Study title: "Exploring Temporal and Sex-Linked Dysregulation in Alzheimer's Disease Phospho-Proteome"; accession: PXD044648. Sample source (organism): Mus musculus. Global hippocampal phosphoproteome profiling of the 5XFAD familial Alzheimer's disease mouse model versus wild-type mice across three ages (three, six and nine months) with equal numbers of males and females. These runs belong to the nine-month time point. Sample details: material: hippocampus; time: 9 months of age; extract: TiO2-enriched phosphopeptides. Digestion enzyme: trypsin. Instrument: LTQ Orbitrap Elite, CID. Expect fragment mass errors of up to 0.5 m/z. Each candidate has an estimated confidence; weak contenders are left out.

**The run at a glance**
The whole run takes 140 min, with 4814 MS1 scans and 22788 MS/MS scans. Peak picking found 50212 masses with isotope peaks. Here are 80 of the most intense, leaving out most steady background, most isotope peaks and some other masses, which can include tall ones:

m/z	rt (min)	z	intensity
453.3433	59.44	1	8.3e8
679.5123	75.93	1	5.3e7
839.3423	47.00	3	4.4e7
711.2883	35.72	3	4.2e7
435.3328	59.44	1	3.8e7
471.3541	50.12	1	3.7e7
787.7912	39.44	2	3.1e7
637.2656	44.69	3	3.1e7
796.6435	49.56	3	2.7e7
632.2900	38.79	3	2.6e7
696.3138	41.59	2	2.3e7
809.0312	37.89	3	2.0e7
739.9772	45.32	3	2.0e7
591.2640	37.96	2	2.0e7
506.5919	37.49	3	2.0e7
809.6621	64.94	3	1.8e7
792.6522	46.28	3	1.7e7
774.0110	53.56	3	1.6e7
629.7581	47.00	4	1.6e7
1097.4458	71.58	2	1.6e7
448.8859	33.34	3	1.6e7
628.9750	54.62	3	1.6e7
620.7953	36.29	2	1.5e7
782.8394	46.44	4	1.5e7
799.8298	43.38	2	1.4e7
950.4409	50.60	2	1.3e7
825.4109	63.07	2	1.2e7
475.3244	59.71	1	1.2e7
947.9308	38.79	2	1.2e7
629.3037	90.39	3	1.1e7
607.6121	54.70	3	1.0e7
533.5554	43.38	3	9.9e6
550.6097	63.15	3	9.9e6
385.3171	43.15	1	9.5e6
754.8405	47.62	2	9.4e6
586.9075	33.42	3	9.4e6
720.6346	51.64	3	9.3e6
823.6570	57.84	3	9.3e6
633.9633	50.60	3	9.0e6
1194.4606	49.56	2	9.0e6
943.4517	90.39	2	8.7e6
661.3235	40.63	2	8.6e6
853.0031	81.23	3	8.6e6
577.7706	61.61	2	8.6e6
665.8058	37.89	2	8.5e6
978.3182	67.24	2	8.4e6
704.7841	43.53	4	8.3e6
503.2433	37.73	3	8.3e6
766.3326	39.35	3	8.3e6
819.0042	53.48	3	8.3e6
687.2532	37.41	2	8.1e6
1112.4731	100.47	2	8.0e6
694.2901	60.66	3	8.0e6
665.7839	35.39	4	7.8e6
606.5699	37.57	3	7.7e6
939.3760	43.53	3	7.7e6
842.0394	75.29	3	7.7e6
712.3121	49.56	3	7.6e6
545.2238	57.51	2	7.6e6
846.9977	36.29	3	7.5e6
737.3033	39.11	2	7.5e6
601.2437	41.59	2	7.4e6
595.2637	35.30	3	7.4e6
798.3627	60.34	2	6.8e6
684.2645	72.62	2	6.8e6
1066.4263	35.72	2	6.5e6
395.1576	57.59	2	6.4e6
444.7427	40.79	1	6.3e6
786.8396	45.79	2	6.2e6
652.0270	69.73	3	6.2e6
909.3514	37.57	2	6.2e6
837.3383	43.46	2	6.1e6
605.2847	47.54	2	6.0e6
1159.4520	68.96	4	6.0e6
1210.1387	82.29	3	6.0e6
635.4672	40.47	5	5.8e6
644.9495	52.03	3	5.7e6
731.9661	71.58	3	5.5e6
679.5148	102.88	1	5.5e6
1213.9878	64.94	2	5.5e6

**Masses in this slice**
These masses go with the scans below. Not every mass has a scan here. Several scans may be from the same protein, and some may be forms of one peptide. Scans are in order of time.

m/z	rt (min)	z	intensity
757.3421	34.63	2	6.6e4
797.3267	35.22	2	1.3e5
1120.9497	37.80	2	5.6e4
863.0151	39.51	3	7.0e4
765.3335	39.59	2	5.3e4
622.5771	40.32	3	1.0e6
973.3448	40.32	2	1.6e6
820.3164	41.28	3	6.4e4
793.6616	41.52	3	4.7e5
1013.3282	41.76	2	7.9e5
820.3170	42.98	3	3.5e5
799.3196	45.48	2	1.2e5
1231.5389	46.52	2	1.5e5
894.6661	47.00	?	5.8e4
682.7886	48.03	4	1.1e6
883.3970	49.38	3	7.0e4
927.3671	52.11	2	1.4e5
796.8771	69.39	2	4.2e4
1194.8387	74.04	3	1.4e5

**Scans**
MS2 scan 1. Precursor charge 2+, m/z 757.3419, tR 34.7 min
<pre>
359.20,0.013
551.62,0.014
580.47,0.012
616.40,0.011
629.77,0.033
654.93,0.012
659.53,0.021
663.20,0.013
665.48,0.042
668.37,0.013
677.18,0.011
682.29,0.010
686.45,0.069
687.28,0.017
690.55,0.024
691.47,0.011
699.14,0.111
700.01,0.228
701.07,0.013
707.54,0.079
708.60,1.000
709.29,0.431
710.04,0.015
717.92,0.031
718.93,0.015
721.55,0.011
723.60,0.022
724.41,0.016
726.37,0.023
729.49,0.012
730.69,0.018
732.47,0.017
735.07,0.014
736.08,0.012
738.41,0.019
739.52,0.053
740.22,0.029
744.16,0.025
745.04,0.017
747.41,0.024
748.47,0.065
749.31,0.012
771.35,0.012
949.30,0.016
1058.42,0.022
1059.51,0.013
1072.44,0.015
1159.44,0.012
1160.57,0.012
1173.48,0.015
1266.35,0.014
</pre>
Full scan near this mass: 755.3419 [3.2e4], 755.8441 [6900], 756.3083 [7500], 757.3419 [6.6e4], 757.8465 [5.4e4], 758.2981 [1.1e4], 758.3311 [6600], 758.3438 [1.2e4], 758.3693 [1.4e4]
Fragment matches: 629.77 [y11(2+)] | 726.37 [a8] | 708.60 [precursor-H3PO4(2+)] | 748.47 [precursor-H2O(2+)]
Candidate sequences:
1. SPAVSPSKTS[+79.9663]EDTK | about even
2. SPAVSPS[+79.9663]KTSEDTK | less likely
3. SPAVS[+79.9663]PSKTSEDTK | less likely
4. SPAVSPSKT[+79.9663]SEDTK | less likely
Protein: Beta-adducin (Add2, Q9QYB8)

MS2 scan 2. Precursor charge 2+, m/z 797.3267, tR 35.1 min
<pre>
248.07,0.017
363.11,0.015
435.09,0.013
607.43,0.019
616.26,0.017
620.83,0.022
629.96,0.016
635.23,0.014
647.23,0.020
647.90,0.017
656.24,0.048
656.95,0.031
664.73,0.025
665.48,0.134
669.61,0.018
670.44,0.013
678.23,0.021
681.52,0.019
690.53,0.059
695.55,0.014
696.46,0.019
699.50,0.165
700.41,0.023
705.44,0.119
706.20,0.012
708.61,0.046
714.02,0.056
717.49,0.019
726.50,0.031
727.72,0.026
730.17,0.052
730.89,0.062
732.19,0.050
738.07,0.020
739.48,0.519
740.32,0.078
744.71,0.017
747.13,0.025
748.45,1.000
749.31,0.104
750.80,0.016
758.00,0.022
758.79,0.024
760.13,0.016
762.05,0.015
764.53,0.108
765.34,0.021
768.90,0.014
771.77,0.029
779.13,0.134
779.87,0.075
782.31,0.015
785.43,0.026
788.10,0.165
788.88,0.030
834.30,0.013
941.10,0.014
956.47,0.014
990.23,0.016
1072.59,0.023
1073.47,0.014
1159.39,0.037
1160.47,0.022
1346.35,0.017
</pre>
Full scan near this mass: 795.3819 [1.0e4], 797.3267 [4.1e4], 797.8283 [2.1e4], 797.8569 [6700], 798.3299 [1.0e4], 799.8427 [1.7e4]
Fragment matches: 1072.59 [y9] | 1159.39 [y10 +S] | 714.02 [y13(2+) +PAV] | 620.83 [y11-H2O(2+)] | 678.23 [a7] | 748.45 [precursor-H3PO4(2+)] | 788.10 [precursor-H2O(2+)] | 1073.47 [y9+i]
Candidate sequences:
1. S[+79.9663]PAVSPSKTS[+79.9663]EDTK | about even
2. S[+79.9663]PAVSPSKT[+79.9663]SEDTK | less likely
Protein: Beta-adducin (Add2, Q9QYB8)

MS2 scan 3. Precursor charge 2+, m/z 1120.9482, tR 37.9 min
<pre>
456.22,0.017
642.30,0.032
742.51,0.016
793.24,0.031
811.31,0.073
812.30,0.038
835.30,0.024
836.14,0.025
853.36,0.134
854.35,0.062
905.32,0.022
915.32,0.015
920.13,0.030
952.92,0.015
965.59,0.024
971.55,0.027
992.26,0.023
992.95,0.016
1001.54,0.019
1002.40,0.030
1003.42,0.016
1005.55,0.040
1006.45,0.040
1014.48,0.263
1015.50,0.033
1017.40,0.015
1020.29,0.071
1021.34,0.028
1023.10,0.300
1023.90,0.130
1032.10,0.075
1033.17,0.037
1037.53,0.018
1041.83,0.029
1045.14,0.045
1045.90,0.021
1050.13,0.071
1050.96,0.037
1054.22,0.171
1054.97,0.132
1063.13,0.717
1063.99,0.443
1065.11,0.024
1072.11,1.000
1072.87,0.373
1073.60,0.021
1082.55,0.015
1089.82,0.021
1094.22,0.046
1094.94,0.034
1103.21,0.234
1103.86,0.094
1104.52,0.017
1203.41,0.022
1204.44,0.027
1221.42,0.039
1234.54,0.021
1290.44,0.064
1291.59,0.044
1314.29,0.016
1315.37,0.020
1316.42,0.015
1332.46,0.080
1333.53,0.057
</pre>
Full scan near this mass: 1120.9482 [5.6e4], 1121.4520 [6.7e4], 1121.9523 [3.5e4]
Fragment matches: 456.22 [y4] | 642.30 [y6 +SV] | 853.36 [y8 +PN] | 1020.29 [y9 +S[+79.9663]] | 1332.46 [y12 +PSQ] | 1063.13 [y19(2+)] | 1221.42 [b11] | 835.30 [y8-H2O] | 1002.40 [y9-H2O] | 1234.54 [y12-H3PO4] | 1014.48 [y19-H3PO4(2+)] | 1054.22 [y19-H2O(2+)] | 811.31 [b8-H3PO4] | 1203.41 [b11-H2O] | 1204.44 [b11-NH3] | 1290.44 [b12-H3PO4] | 1072.11 [precursor-H3PO4(2+)] | 812.30 [b8-H3PO4+i] | 854.35 [y8+i] | 1021.34 [y9+i] | 1291.59 [b12-H3PO4+i] | 1333.53 [y12+i]
Candidate sequences:
1. DSLSTHTS[+79.9663]PSQS[+79.9663]PNSVHGSR | more likely than not
2. DSLS[+79.9663]THTSPSQS[+79.9663]PNSVHGSR | less likely
3. DSLST[+79.9663]HTSPSQS[+79.9663]PNSVHGSR | less likely
4. DS[+79.9663]LSTHTSPSQS[+79.9663]PNSVHGSR | less likely
Protein: Rabenosyn-5 (Rbsn, Q80Y56)

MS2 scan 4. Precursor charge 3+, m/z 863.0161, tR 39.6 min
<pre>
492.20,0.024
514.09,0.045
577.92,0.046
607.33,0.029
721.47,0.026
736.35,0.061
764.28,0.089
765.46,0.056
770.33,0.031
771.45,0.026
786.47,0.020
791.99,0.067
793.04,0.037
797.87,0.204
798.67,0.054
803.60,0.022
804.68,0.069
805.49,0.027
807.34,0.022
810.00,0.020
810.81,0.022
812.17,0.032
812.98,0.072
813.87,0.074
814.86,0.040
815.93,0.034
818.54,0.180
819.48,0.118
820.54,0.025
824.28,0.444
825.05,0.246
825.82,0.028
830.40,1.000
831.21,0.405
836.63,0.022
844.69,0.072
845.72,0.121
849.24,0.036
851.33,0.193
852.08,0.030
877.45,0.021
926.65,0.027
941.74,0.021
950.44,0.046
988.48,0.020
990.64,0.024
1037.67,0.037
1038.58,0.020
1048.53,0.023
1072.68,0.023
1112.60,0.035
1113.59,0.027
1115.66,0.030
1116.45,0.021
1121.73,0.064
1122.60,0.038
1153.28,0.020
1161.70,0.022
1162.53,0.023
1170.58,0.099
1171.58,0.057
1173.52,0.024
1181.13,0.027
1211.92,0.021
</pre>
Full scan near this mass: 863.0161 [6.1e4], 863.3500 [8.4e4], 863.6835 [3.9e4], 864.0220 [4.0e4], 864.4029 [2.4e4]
Fragment matches: 492.20 [y4] | 607.33 [y5 +D] | 736.35 [y6 +E] | 849.24 [y7 +I] | 950.44 [y8 +T] | 1170.58 [b20(2+)] | 770.33 [b14-H3PO4(2+)] | 877.45 [b16-H3PO4(2+)] | 1121.73 [b20-H3PO4(2+)] | 830.40 [precursor-H3PO4(3+)]
Candidate sequences:
1. KNDGVKESS[+79.9663]ES[+79.9663]TNTTIEDEDTK | less likely
2. KNDGVKES[+79.9663]SES[+79.9663]TNTTIEDEDTK | less likely
3. KNDGVKESS[+79.9663]ESTNT[+79.9663]TIEDEDTK | less likely
4. KNDGVKESS[+79.9663]EST[+79.9663]NTTIEDEDTK | less likely
Protein: Calcium/calmodulin-dependent protein kinase type II subunit alpha (Camk2a, P11798), if the peptide is right

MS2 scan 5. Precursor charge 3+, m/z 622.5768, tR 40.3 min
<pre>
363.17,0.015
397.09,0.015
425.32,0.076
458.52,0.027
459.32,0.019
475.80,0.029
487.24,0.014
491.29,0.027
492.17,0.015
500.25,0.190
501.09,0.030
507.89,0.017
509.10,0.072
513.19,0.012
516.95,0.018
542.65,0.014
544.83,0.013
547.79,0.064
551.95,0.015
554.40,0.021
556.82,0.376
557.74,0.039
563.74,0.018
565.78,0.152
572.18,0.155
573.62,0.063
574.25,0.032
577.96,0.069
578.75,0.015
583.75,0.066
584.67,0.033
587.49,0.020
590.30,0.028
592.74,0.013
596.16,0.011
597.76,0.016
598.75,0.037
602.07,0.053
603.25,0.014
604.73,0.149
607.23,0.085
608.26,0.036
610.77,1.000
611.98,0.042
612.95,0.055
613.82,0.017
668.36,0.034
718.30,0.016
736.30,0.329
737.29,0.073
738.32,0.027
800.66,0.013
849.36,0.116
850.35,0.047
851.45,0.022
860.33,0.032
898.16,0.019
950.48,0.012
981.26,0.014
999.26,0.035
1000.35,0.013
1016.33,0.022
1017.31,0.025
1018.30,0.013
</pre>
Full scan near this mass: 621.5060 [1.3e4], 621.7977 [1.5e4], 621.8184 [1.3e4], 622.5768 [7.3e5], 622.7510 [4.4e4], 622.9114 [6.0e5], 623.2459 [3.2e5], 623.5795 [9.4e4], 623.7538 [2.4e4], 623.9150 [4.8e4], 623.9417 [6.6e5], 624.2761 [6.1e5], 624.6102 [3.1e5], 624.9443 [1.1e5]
Fragment matches: 607.23 [y5] | 736.30 [y6 +E] | 849.36 [y7 +I] | 475.80 [y8(2+) +T] | 1017.31 [b9] | 565.78 [b10(2+) +I] | 668.36 [y12-H3PO4(2+)] | 500.25 [b9-H2O(2+)] | 556.82 [b10-H2O(2+)] | 572.18 [a5] | 608.26 [y5+i] | 737.29 [y6+i] | 850.35 [y7+i] | 1018.30 [b9+i]
Candidate sequences:
1. ESSES[+79.9663]TNTTIEDEDTK | less likely
2. ES[+79.9663]SESTNTTIEDEDTK | less likely
3. ESS[+79.9663]ESTNTTIEDEDTK | less likely
4. ESSEST[+79.9663]NTTIEDEDTK | less likely
Protein: Calcium/calmodulin-dependent protein kinase type II subunit alpha (Camk2a, P11798)

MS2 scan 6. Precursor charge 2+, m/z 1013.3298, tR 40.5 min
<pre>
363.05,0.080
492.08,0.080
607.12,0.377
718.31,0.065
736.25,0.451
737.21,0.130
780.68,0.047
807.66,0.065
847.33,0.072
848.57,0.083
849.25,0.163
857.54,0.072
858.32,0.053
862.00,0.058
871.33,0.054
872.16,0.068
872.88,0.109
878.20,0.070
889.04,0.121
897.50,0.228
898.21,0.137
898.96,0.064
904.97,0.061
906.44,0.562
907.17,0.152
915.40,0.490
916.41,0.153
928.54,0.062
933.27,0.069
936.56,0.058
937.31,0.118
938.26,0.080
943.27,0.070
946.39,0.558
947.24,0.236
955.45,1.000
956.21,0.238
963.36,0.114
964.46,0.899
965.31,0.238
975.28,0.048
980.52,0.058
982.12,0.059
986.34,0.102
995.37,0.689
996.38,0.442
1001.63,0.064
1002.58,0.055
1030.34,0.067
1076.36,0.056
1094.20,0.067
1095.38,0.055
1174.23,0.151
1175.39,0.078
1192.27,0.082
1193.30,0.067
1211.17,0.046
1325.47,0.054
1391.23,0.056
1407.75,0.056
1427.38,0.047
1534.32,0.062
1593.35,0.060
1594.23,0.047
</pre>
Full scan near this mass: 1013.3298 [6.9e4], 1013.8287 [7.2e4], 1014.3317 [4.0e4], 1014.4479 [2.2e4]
Fragment matches: 363.05 [y3 +DTK] | 492.08 [y4 +E] | 607.12 [y5 +D] | 736.25 [y6 +E] | 849.25 [y7 +I] | 1030.34 [y8 +T[+79.9663]] | 1534.32 [b12] | 718.31 [y6-H2O] | 878.20 [b7-NH3] | 898.21 [b8-H3PO4] | 1192.27 [b10-H3PO4] | 964.46 [precursor-H3PO4(2+)] | 737.21 [y6+i] | 1193.30 [b10-H3PO4+i]
Candidate sequences:
1. ESS[+79.9663]ES[+79.9663]TNTT[+79.9663]IEDEDTK | less likely
2. ESSES[+79.9663]T[+79.9663]NTT[+79.9663]IEDEDTK | less likely
3. ES[+79.9663]SES[+79.9663]TNTT[+79.9663]IEDEDTK | less likely
4. ESSES[+79.9663]TNT[+79.9663]T[+79.9663]IEDEDTK | less likely
Protein: Calcium/calmodulin-dependent protein kinase type II subunit alpha (Camk2a, P11798), if the peptide is right

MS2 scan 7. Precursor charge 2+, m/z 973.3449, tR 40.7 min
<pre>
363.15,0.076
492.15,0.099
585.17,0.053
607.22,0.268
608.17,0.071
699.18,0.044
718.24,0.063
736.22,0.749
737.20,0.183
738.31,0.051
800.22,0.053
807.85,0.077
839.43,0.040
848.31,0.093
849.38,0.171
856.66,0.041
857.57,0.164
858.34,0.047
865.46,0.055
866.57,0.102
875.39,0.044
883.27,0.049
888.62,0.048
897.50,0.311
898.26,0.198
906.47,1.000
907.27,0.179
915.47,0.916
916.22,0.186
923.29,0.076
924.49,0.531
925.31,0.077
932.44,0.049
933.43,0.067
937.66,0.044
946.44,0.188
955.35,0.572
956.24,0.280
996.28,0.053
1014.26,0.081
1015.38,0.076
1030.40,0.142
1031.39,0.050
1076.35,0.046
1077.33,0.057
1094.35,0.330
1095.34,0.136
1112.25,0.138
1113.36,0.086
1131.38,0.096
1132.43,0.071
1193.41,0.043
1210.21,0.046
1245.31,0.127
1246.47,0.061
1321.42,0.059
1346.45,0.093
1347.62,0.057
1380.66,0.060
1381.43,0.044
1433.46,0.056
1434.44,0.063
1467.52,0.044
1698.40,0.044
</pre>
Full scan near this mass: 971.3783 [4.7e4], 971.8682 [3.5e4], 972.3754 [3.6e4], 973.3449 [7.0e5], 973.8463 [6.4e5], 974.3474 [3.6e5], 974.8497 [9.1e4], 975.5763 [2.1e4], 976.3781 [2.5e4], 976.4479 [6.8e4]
Fragment matches: 363.15 [y3 +DTK] | 492.15 [y4 +E] | 607.22 [y5 +D] | 736.22 [y6 +E] | 849.38 [y7 +I] | 1030.40 [y8 +T[+79.9663]] | 1131.38 [y9 +T] | 1245.31 [y10 +N] | 1346.45 [y11 +T] | 1433.46 [y12 +S] | 865.46 [y14(2+) +S[+79.9663]E] | 1210.21 [b10] | 1698.40 [b14] | 718.24 [y6-H2O] | 932.44 [y8-H3PO4] | 1112.25 [b10-H3PO4] | 1193.41 [b10-NH3] | 1321.42 [b11-H2O] | 924.49 [precursor-H3PO4(2+)] | 608.17 [y5+i] | 737.20 [y6+i] | 1031.39 [y8+i] | 1132.43 [y9+i] | 1246.47 [y10+i] | 1347.62 [y11+i] | 1434.44 [y12+i]
Candidate sequences:
1. ESS[+79.9663]ESTNTT[+79.9663]IEDEDTK | more likely than not
2. ES[+79.9663]SESTNTT[+79.9663]IEDEDTK | less likely
3. ESSES[+79.9663]TNTT[+79.9663]IEDEDTK | less likely
Protein: Calcium/calmodulin-dependent protein kinase type II subunit alpha (Camk2a, P11798)

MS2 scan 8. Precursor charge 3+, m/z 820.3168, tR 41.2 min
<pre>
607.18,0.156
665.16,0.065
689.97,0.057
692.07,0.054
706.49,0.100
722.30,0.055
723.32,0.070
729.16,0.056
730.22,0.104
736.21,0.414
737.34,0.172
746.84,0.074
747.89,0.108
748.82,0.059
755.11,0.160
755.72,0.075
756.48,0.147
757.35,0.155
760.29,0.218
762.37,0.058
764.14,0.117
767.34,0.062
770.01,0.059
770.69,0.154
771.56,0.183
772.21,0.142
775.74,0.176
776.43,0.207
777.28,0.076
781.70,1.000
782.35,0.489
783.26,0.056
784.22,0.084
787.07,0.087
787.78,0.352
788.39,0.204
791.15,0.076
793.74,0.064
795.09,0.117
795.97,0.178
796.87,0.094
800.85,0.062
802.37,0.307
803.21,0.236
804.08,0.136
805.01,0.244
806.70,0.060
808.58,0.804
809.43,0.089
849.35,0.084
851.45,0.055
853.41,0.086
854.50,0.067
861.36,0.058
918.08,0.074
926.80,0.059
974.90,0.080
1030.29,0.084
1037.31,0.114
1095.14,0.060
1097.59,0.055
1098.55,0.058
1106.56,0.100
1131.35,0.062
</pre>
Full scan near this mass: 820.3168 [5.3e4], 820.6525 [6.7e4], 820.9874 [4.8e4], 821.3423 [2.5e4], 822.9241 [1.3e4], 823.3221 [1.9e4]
Fragment matches: 607.18 [y5] | 736.21 [y6 +E] | 849.35 [y7 +I] | 1131.35 [y9 +T[+79.9663]T] | 1037.31 [y17(2+)] | 782.35 [y20(3+) +DGV] | 730.22 [b7] | 755.11 [b13(2+)] | 926.80 [b16(2+) +TIE] | 706.49 [b13-H3PO4(2+)] | 1106.56 [b19(2+) or y19-H2O(2+)] | 787.78 [precursor-H3PO4(3+)] | 737.34 [y6+i]
Candidate sequences:
1. NDGVKESSES[+79.9663]TNT[+79.9663]TIEDEDTK | less likely
2. NDGVKESS[+79.9663]ESTNT[+79.9663]TIEDEDTK | less likely
3. NDGVKESSES[+79.9663]TNTT[+79.9663]IEDEDTK | less likely
4. NDGVKESS[+79.9663]ES[+79.9663]TNTTIEDEDTK | less likely
Protein: Calcium/calmodulin-dependent protein kinase type II subunit alpha (Camk2a, P11798), if the peptide is right

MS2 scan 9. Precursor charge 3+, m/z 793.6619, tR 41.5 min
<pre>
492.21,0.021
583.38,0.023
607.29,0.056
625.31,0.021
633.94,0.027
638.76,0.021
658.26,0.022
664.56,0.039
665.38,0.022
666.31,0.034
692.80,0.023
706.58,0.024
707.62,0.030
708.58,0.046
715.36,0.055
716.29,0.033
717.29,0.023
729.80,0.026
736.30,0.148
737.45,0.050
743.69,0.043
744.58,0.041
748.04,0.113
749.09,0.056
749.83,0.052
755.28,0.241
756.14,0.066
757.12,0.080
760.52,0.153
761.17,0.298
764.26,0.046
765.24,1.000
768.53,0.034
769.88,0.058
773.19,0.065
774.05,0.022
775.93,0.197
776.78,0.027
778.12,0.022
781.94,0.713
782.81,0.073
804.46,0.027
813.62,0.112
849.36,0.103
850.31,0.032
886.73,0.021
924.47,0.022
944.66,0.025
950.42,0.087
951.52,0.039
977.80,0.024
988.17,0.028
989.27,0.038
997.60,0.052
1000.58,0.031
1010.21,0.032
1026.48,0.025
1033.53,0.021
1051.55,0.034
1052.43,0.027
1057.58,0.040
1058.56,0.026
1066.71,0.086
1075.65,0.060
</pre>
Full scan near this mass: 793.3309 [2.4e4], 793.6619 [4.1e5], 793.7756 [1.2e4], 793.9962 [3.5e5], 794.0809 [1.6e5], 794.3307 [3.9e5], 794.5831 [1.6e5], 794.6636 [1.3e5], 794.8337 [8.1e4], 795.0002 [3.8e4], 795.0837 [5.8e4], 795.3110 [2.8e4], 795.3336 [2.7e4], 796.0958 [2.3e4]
Fragment matches: 492.21 [y4] | 607.29 [y5 +D] | 736.30 [y6 +E] | 849.36 [y7 +I] | 950.42 [y8 +T] | 1051.55 [y9 +T] | 781.94 [y13(2+)] | 666.31 [b13-H3PO4(2+)] | 813.62 [b15-H2O(2+)] | 1066.71 [b19(2+) or y19-H2O(2+)] | 761.17 [precursor-H3PO4(3+)] | 737.45 [y6+i] | 850.31 [y7+i] | 951.52 [y8+i] | 1052.43 [y9+i]
Candidate sequences:
1. NDGVKESSES[+79.9663]TNTTIEDEDTK | about even
2. NDGVKES[+79.9663]SESTNTTIEDEDTK | less likely
3. NDGVKESS[+79.9663]ESTNTTIEDEDTK | less likely
4. NDGVKESSEST[+79.9663]NTTIEDEDTK | less likely
Protein: Calcium/calmodulin-dependent protein kinase type II subunit alpha (Camk2a, P11798)

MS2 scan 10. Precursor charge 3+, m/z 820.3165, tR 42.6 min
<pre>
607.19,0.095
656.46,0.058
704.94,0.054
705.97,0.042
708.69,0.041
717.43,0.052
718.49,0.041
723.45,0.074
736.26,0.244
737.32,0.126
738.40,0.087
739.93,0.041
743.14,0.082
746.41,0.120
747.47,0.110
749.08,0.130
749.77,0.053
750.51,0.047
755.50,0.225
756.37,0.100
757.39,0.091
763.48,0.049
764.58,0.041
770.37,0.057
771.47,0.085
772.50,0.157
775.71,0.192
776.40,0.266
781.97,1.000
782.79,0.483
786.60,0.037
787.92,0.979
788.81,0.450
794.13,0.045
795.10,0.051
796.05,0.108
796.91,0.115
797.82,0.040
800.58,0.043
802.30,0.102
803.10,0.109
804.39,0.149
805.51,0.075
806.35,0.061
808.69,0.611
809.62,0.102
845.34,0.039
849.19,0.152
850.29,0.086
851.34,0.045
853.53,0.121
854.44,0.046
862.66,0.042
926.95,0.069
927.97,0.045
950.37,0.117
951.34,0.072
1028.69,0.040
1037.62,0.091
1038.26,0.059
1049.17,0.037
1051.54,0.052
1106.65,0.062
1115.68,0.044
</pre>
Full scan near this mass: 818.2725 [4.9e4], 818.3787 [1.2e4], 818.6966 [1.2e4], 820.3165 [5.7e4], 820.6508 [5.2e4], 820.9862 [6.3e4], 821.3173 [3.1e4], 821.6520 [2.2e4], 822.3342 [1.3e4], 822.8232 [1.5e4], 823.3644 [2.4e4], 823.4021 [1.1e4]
Fragment matches: 607.19 [y5] | 736.26 [y6 +E] | 849.19 [y7 +I] | 950.37 [y8 +T] | 1051.54 [y9 +T] | 717.43 [y12(2+) +S[+79.9663]TN] | 781.97 [y13(2+) +E] | 1037.62 [y17(2+)] | 755.50 [b13(2+)] | 746.41 [b13-H2O(2+)] | 796.91 [b14-H2O(2+)] | 776.40 [y14-H3PO4(2+) or y20-H2O(3+)] | 787.92 [precursor-H3PO4(3+)] | 737.32 [y6+i] | 850.29 [y7+i] | 951.34 [y8+i]
Candidate sequences:
1. NDGVKES[+79.9663]SES[+79.9663]TNTTIEDEDTK | less likely
2. NDGVKES[+79.9663]SEST[+79.9663]NTTIEDEDTK | less likely
3. NDGVKES[+79.9663]S[+79.9663]ESTNTTIEDEDTK | less likely
4. NDGVKESS[+79.9663]ES[+79.9663]TNTTIEDEDTK | less likely
Protein: Calcium/calmodulin-dependent protein kinase type II subunit alpha (Camk2a, P11798), if the peptide is right

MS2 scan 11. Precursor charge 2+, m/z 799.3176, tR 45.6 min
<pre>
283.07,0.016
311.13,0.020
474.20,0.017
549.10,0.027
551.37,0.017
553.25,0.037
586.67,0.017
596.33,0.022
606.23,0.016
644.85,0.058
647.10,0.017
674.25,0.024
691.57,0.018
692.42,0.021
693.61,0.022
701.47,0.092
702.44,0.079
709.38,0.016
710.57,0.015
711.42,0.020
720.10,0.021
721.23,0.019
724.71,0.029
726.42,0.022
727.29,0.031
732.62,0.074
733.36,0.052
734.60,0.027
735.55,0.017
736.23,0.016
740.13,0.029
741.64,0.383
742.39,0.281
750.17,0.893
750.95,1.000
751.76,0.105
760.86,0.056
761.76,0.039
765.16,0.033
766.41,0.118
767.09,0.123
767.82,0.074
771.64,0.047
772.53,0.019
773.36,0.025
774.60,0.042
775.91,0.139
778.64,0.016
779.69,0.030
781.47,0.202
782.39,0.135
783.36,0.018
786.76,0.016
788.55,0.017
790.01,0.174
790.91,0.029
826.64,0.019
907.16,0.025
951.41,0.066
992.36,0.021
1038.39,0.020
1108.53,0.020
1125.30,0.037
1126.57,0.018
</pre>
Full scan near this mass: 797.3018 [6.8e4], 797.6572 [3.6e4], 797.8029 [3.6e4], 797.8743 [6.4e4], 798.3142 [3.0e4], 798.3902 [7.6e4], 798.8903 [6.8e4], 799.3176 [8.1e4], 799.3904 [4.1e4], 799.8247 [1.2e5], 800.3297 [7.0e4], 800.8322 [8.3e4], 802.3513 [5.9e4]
Fragment matches: 773.36 [y6] | 727.29 [b7-H3PO4] | 750.17 [precursor-H3PO4(2+)]
Candidate sequences:
1. SRS[+79.9663]PSTES[+79.9663]QLMSK | about even
2. S[+79.9663]RSPSTES[+79.9663]QLMSK | less likely
3. SRSPS[+79.9663]TES[+79.9663]QLMSK | less likely
4. SRS[+79.9663]PSTESQLMS[+79.9663]K | less likely
Protein: Beta-adducin (Add2, Q9QYB8), if the peptide is right

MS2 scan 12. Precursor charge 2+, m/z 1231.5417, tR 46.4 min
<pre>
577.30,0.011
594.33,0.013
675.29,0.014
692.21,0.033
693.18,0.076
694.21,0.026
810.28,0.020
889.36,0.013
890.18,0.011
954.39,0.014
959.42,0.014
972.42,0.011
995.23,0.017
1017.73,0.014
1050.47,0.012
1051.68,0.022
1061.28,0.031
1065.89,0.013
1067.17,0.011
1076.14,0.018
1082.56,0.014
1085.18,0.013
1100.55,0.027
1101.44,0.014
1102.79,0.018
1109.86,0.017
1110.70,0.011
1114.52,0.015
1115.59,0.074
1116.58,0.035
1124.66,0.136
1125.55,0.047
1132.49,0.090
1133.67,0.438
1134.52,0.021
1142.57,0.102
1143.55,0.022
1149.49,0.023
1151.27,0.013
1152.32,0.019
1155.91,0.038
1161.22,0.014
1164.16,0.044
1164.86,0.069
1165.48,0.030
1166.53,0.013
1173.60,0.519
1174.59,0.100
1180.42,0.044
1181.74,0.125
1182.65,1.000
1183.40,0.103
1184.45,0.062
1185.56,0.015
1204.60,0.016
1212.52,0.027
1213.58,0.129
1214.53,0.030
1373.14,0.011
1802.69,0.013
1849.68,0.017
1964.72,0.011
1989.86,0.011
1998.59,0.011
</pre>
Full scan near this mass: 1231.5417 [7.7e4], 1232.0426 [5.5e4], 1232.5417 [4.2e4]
Fragment matches: 810.28 [y7] | 1180.42 [y11] | 1173.60 [y22(2+)] | 1115.59 [b11] | 1082.56 [y11-H3PO4] | 1061.28 [y21-H3PO4(2+)] | 1182.65 [precursor-H3PO4(2+)] | 1116.58 [b11+i]
Candidate sequences:
1. DKTESVTSGPLS[+79.9663]PEGSPSKS[+79.9663]PSK | more likely than not
2. DKTESVTSGPLS[+79.9663]PEGSPSKSPS[+79.9663]K | less likely
3. DKTESVTSGPLS[+79.9663]PEGSPS[+79.9663]KSPSK | less likely
4. DKTESVTSGPLS[+79.9663]PEGS[+79.9663]PSKSPSK | less likely
Protein: Beta-adducin (Add2, Q9QYB8)

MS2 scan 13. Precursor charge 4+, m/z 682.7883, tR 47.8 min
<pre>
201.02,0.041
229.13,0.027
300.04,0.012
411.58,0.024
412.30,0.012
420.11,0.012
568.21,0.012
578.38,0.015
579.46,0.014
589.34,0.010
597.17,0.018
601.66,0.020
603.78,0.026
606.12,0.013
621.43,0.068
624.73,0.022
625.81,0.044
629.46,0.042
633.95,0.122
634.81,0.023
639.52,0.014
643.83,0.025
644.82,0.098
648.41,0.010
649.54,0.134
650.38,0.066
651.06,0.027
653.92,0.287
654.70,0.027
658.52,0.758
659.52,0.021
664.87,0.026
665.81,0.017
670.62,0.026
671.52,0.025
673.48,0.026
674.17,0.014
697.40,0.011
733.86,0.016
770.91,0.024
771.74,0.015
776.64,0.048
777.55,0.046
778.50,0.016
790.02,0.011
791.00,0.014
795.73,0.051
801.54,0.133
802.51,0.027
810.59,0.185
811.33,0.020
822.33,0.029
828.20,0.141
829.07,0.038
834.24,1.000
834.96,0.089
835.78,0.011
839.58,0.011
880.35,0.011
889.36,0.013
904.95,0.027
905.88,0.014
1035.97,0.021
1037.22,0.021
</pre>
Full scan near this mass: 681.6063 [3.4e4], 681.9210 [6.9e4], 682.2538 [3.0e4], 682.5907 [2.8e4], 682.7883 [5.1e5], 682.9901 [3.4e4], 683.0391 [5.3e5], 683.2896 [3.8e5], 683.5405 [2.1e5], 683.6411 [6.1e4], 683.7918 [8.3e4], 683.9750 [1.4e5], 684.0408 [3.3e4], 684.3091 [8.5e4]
Fragment matches: 822.33 [y7] | 1035.97 [y18(2+)] | 810.59 [y21(3+) +TEK] | 834.24 [y22(3+) +A] | 229.13 [b2 +DI] | 834.96 [b15(2+)] | 801.54 [y22-H3PO4(3+)] | 828.20 [y22-H2O(3+)] | 904.95 [b17-H3PO4(2+)] | 633.95 [y16-H2O(3+) or y16-NH3(3+)] | 658.52 [precursor-H3PO4(4+)]
Candidate sequences:
1. DIATEKPGS[+79.9663]PVKST[+79.9663]PAS[+79.9663]PVQS[+79.9663]PSK | less likely
2. DIATEKPGS[+79.9663]PVKS[+79.9663]TPAS[+79.9663]PVQS[+79.9663]PSK | less likely
3. DIATEKPGS[+79.9663]PVKS[+79.9663]T[+79.9663]PASPVQS[+79.9663]PSK | less likely
4. DIATEKPGS[+79.9663]PVKSTPAS[+79.9663]PVQS[+79.9663]PS[+79.9663]K | less likely
Protein: Beta-adducin (Add2, Q9QYB8), if the peptide is right

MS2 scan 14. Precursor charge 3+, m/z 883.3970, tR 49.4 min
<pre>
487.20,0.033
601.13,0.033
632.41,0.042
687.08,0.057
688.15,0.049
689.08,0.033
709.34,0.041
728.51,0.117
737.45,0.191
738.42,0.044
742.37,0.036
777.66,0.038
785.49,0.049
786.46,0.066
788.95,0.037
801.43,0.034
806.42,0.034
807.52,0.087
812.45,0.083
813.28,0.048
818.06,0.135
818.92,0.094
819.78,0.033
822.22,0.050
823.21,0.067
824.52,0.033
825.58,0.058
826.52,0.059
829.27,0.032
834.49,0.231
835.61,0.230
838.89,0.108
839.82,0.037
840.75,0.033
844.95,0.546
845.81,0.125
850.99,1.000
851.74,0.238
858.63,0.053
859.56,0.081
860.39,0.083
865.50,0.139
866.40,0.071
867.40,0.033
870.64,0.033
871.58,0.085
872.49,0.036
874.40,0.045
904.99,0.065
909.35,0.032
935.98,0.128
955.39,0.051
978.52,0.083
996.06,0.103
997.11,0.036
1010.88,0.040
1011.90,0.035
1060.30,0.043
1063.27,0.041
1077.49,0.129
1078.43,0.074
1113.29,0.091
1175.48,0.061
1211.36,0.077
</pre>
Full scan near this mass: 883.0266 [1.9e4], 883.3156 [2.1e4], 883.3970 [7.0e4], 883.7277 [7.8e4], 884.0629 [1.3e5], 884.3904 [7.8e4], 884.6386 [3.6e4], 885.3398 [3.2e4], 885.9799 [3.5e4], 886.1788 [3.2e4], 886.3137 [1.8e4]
Fragment matches: 742.37 [y7] | 909.35 [y8 +S[+79.9663]] | 1077.49 [y10 +PA] | 996.06 [y18(2+)] | 807.52 [y22(3+)] | 844.95 [y23(3+) +I] | 812.45 [b8] | 1175.48 [b11 +S[+79.9663]PV] | 728.51 [y13-H2O(2+)] | 978.52 [b10-H3PO4] | 904.99 [b17-H3PO4(2+)] | 850.99 [precursor-H3PO4(3+)] | 813.28 [b8+i] | 1078.43 [y10+i]
Candidate sequences:
1. DIATEKPGS[+79.9663]PVKST[+79.9663]PAS[+79.9663]PVQSPSK | less likely
2. DIATEKPGS[+79.9663]PVKS[+79.9663]TPAS[+79.9663]PVQSPSK | less likely
3. DIATEKPGS[+79.9663]PVKST[+79.9663]PASPVQS[+79.9663]PSK | less likely
4. DIATEKPGS[+79.9663]PVKS[+79.9663]TPASPVQS[+79.9663]PSK | less likely
Protein: Beta-adducin (Add2, Q9QYB8), if the peptide is right

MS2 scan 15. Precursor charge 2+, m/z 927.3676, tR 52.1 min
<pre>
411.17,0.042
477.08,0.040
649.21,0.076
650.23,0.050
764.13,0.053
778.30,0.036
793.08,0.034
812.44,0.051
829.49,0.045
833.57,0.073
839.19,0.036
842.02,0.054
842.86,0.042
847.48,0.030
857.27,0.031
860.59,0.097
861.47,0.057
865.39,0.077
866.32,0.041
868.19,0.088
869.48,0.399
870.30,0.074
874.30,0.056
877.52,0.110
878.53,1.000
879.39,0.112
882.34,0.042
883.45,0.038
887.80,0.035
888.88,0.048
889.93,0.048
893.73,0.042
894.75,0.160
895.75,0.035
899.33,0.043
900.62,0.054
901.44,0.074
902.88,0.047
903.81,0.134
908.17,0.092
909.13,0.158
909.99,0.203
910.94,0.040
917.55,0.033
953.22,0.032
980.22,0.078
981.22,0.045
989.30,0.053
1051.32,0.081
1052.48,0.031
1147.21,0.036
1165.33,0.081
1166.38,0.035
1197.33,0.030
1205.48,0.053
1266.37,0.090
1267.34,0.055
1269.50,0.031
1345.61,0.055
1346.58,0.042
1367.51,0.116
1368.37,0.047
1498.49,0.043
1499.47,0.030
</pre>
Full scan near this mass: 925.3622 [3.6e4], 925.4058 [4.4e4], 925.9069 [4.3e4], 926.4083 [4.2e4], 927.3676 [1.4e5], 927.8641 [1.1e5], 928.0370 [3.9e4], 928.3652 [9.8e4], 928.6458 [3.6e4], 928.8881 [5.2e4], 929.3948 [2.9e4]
Fragment matches: 477.08 [y3 +S[+79.9663]YK] | 649.21 [y5 +GD] | 764.13 [y6 +D] | 865.39 [y7 +T] | 980.22 [y8 +D] | 1051.32 [y9 +A] | 1165.33 [y10 +N] | 1266.37 [y11 +T] | 1367.51 [y12 +T] | 1498.49 [y13 +M] | 874.30 [b9] | 989.30 [b10 +D] | 1205.48 [b12 +TD] | 882.34 [y8-H3PO4] | 1269.50 [y12-H3PO4] | 857.27 [b9-NH3] | 878.53 [precursor-H3PO4(2+)] | 866.32 [y7+i] | 981.22 [y8+i] | 1052.48 [y9+i] | 1166.38 [y10+i] | 1267.34 [y11+i] | 1368.37 [y12+i] | 1499.47 [y13+i]
Candidate sequences:
1. GLGQMTTNADTDGDS[+79.9663]YK | almost certain
Protein: Beta-adducin (Add2, Q9QYB8)

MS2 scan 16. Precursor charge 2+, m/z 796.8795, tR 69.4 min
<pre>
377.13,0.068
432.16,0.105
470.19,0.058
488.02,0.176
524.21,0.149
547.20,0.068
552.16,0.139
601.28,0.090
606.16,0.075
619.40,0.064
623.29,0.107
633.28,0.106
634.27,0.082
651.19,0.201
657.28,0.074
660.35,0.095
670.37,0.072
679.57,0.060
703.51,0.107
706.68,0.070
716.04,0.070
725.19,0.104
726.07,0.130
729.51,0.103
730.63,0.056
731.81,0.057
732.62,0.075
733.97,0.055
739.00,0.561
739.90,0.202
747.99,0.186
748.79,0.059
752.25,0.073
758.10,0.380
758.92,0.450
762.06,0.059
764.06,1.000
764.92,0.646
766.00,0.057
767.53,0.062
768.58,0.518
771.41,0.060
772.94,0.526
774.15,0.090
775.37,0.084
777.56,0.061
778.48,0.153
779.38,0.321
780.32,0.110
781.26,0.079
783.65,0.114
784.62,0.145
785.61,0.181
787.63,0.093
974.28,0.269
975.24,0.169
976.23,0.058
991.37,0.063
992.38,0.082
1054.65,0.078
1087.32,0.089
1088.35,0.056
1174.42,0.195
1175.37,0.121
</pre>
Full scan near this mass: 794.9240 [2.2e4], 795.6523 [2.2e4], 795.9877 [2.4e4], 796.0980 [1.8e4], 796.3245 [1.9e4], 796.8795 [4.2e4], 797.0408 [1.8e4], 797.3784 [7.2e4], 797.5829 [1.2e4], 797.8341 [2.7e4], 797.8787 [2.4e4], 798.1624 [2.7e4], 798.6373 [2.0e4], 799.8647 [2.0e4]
Fragment matches: 377.13 [y3 +TEK] | 657.28 [y5 +S[+79.9663]L] | 758.10 [y6 +T] | 974.28 [y8 +SE] | 1087.32 [y9 +L] | 1174.42 [y10 +S] | 619.40 [b6] | 660.35 [y6-H3PO4] | 601.28 [b6-H2O] | 488.02 [b5-H2O or y8(2+)] | 747.99 [precursor-H3PO4(2+)] | 787.63 [precursor-H2O(2+)] | 975.24 [y8+i] | 1088.35 [y9+i] | 1175.37 [y10+i]
Candidate sequences:
1. YAALSLSETS[+79.9663]LTEK | about even
2. YAALSLSETSLT[+79.9663]EK | less likely
3. YAALSLSET[+79.9663]SLTEK | less likely
4. YAALSLS[+79.9663]ETSLTEK | less likely
Protein: Apical junction component 1 homolog (Ajm1, A2AJA9)

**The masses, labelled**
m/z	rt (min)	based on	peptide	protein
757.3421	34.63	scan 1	SPAVSPSKTS[+79.9663]EDTK (site uncertain)	Add2
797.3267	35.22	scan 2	S[+79.9663]PAVSPSKTS[+79.9663]EDTK (site uncertain)	Add2
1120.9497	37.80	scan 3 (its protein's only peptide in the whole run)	DSLSTHTS[+79.9663]PSQS[+79.9663]PNSVHGSR (site uncertain)	Rbsn (rests on one peptide)
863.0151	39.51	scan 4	KNDGVKESS[+79.9663]ES[+79.9663]TNTTIEDEDTK (only a guess)	Camk2a, if the peptide is right
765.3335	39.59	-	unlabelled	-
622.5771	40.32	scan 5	ESSES[+79.9663]TNTTIEDEDTK (site uncertain)	Camk2a
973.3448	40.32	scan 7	ESS[+79.9663]ESTNTT[+79.9663]IEDEDTK (site uncertain)	Camk2a
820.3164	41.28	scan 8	NDGVKESSES[+79.9663]TNT[+79.9663]TIEDEDTK (only a guess)	Camk2a, if the peptide is right
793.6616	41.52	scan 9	NDGVKESSES[+79.9663]TNTTIEDEDTK (site uncertain)	Camk2a
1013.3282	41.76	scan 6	ESS[+79.9663]ES[+79.9663]TNTT[+79.9663]IEDEDTK (only a guess)	Camk2a, if the peptide is right
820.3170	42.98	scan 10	NDGVKES[+79.9663]SES[+79.9663]TNTTIEDEDTK (only a guess)	Camk2a, if the peptide is right
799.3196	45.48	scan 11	SRS[+79.9663]PSTES[+79.9663]QLMSK (only a guess)	Add2, if the peptide is right
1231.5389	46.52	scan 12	DKTESVTSGPLS[+79.9663]PEGSPSKS[+79.9663]PSK (site uncertain)	Add2
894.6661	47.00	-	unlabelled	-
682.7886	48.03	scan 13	DIATEKPGS[+79.9663]PVKST[+79.9663]PAS[+79.9663]PVQS[+79.9663]PSK (only a guess)	Add2, if the peptide is right
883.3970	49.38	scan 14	DIATEKPGS[+79.9663]PVKST[+79.9663]PAS[+79.9663]PVQSPSK (only a guess)	Add2, if the peptide is right
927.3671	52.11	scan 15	GLGQMTTNADTDGDS[+79.9663]YK	Add2
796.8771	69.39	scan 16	YAALSLSETS[+79.9663]LTEK (site uncertain)	Ajm1
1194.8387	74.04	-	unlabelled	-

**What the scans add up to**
- Scans 1, 2, 12 and 15: 3 peptides of Beta-adducin (Add2, Q9QYB8). These scans cover residues 614-627 and 664-703 of its 725 residues. Scans 11, 13 and 14 may belong here too.
- Scans 5, 7 and 9: 2 peptides of Calcium/calmodulin-dependent protein kinase type II subunit alpha (Camk2a, P11798). These scans cover residues 324-344 of its 478 residues. Scans 4, 6, 8 and 10 may belong here too.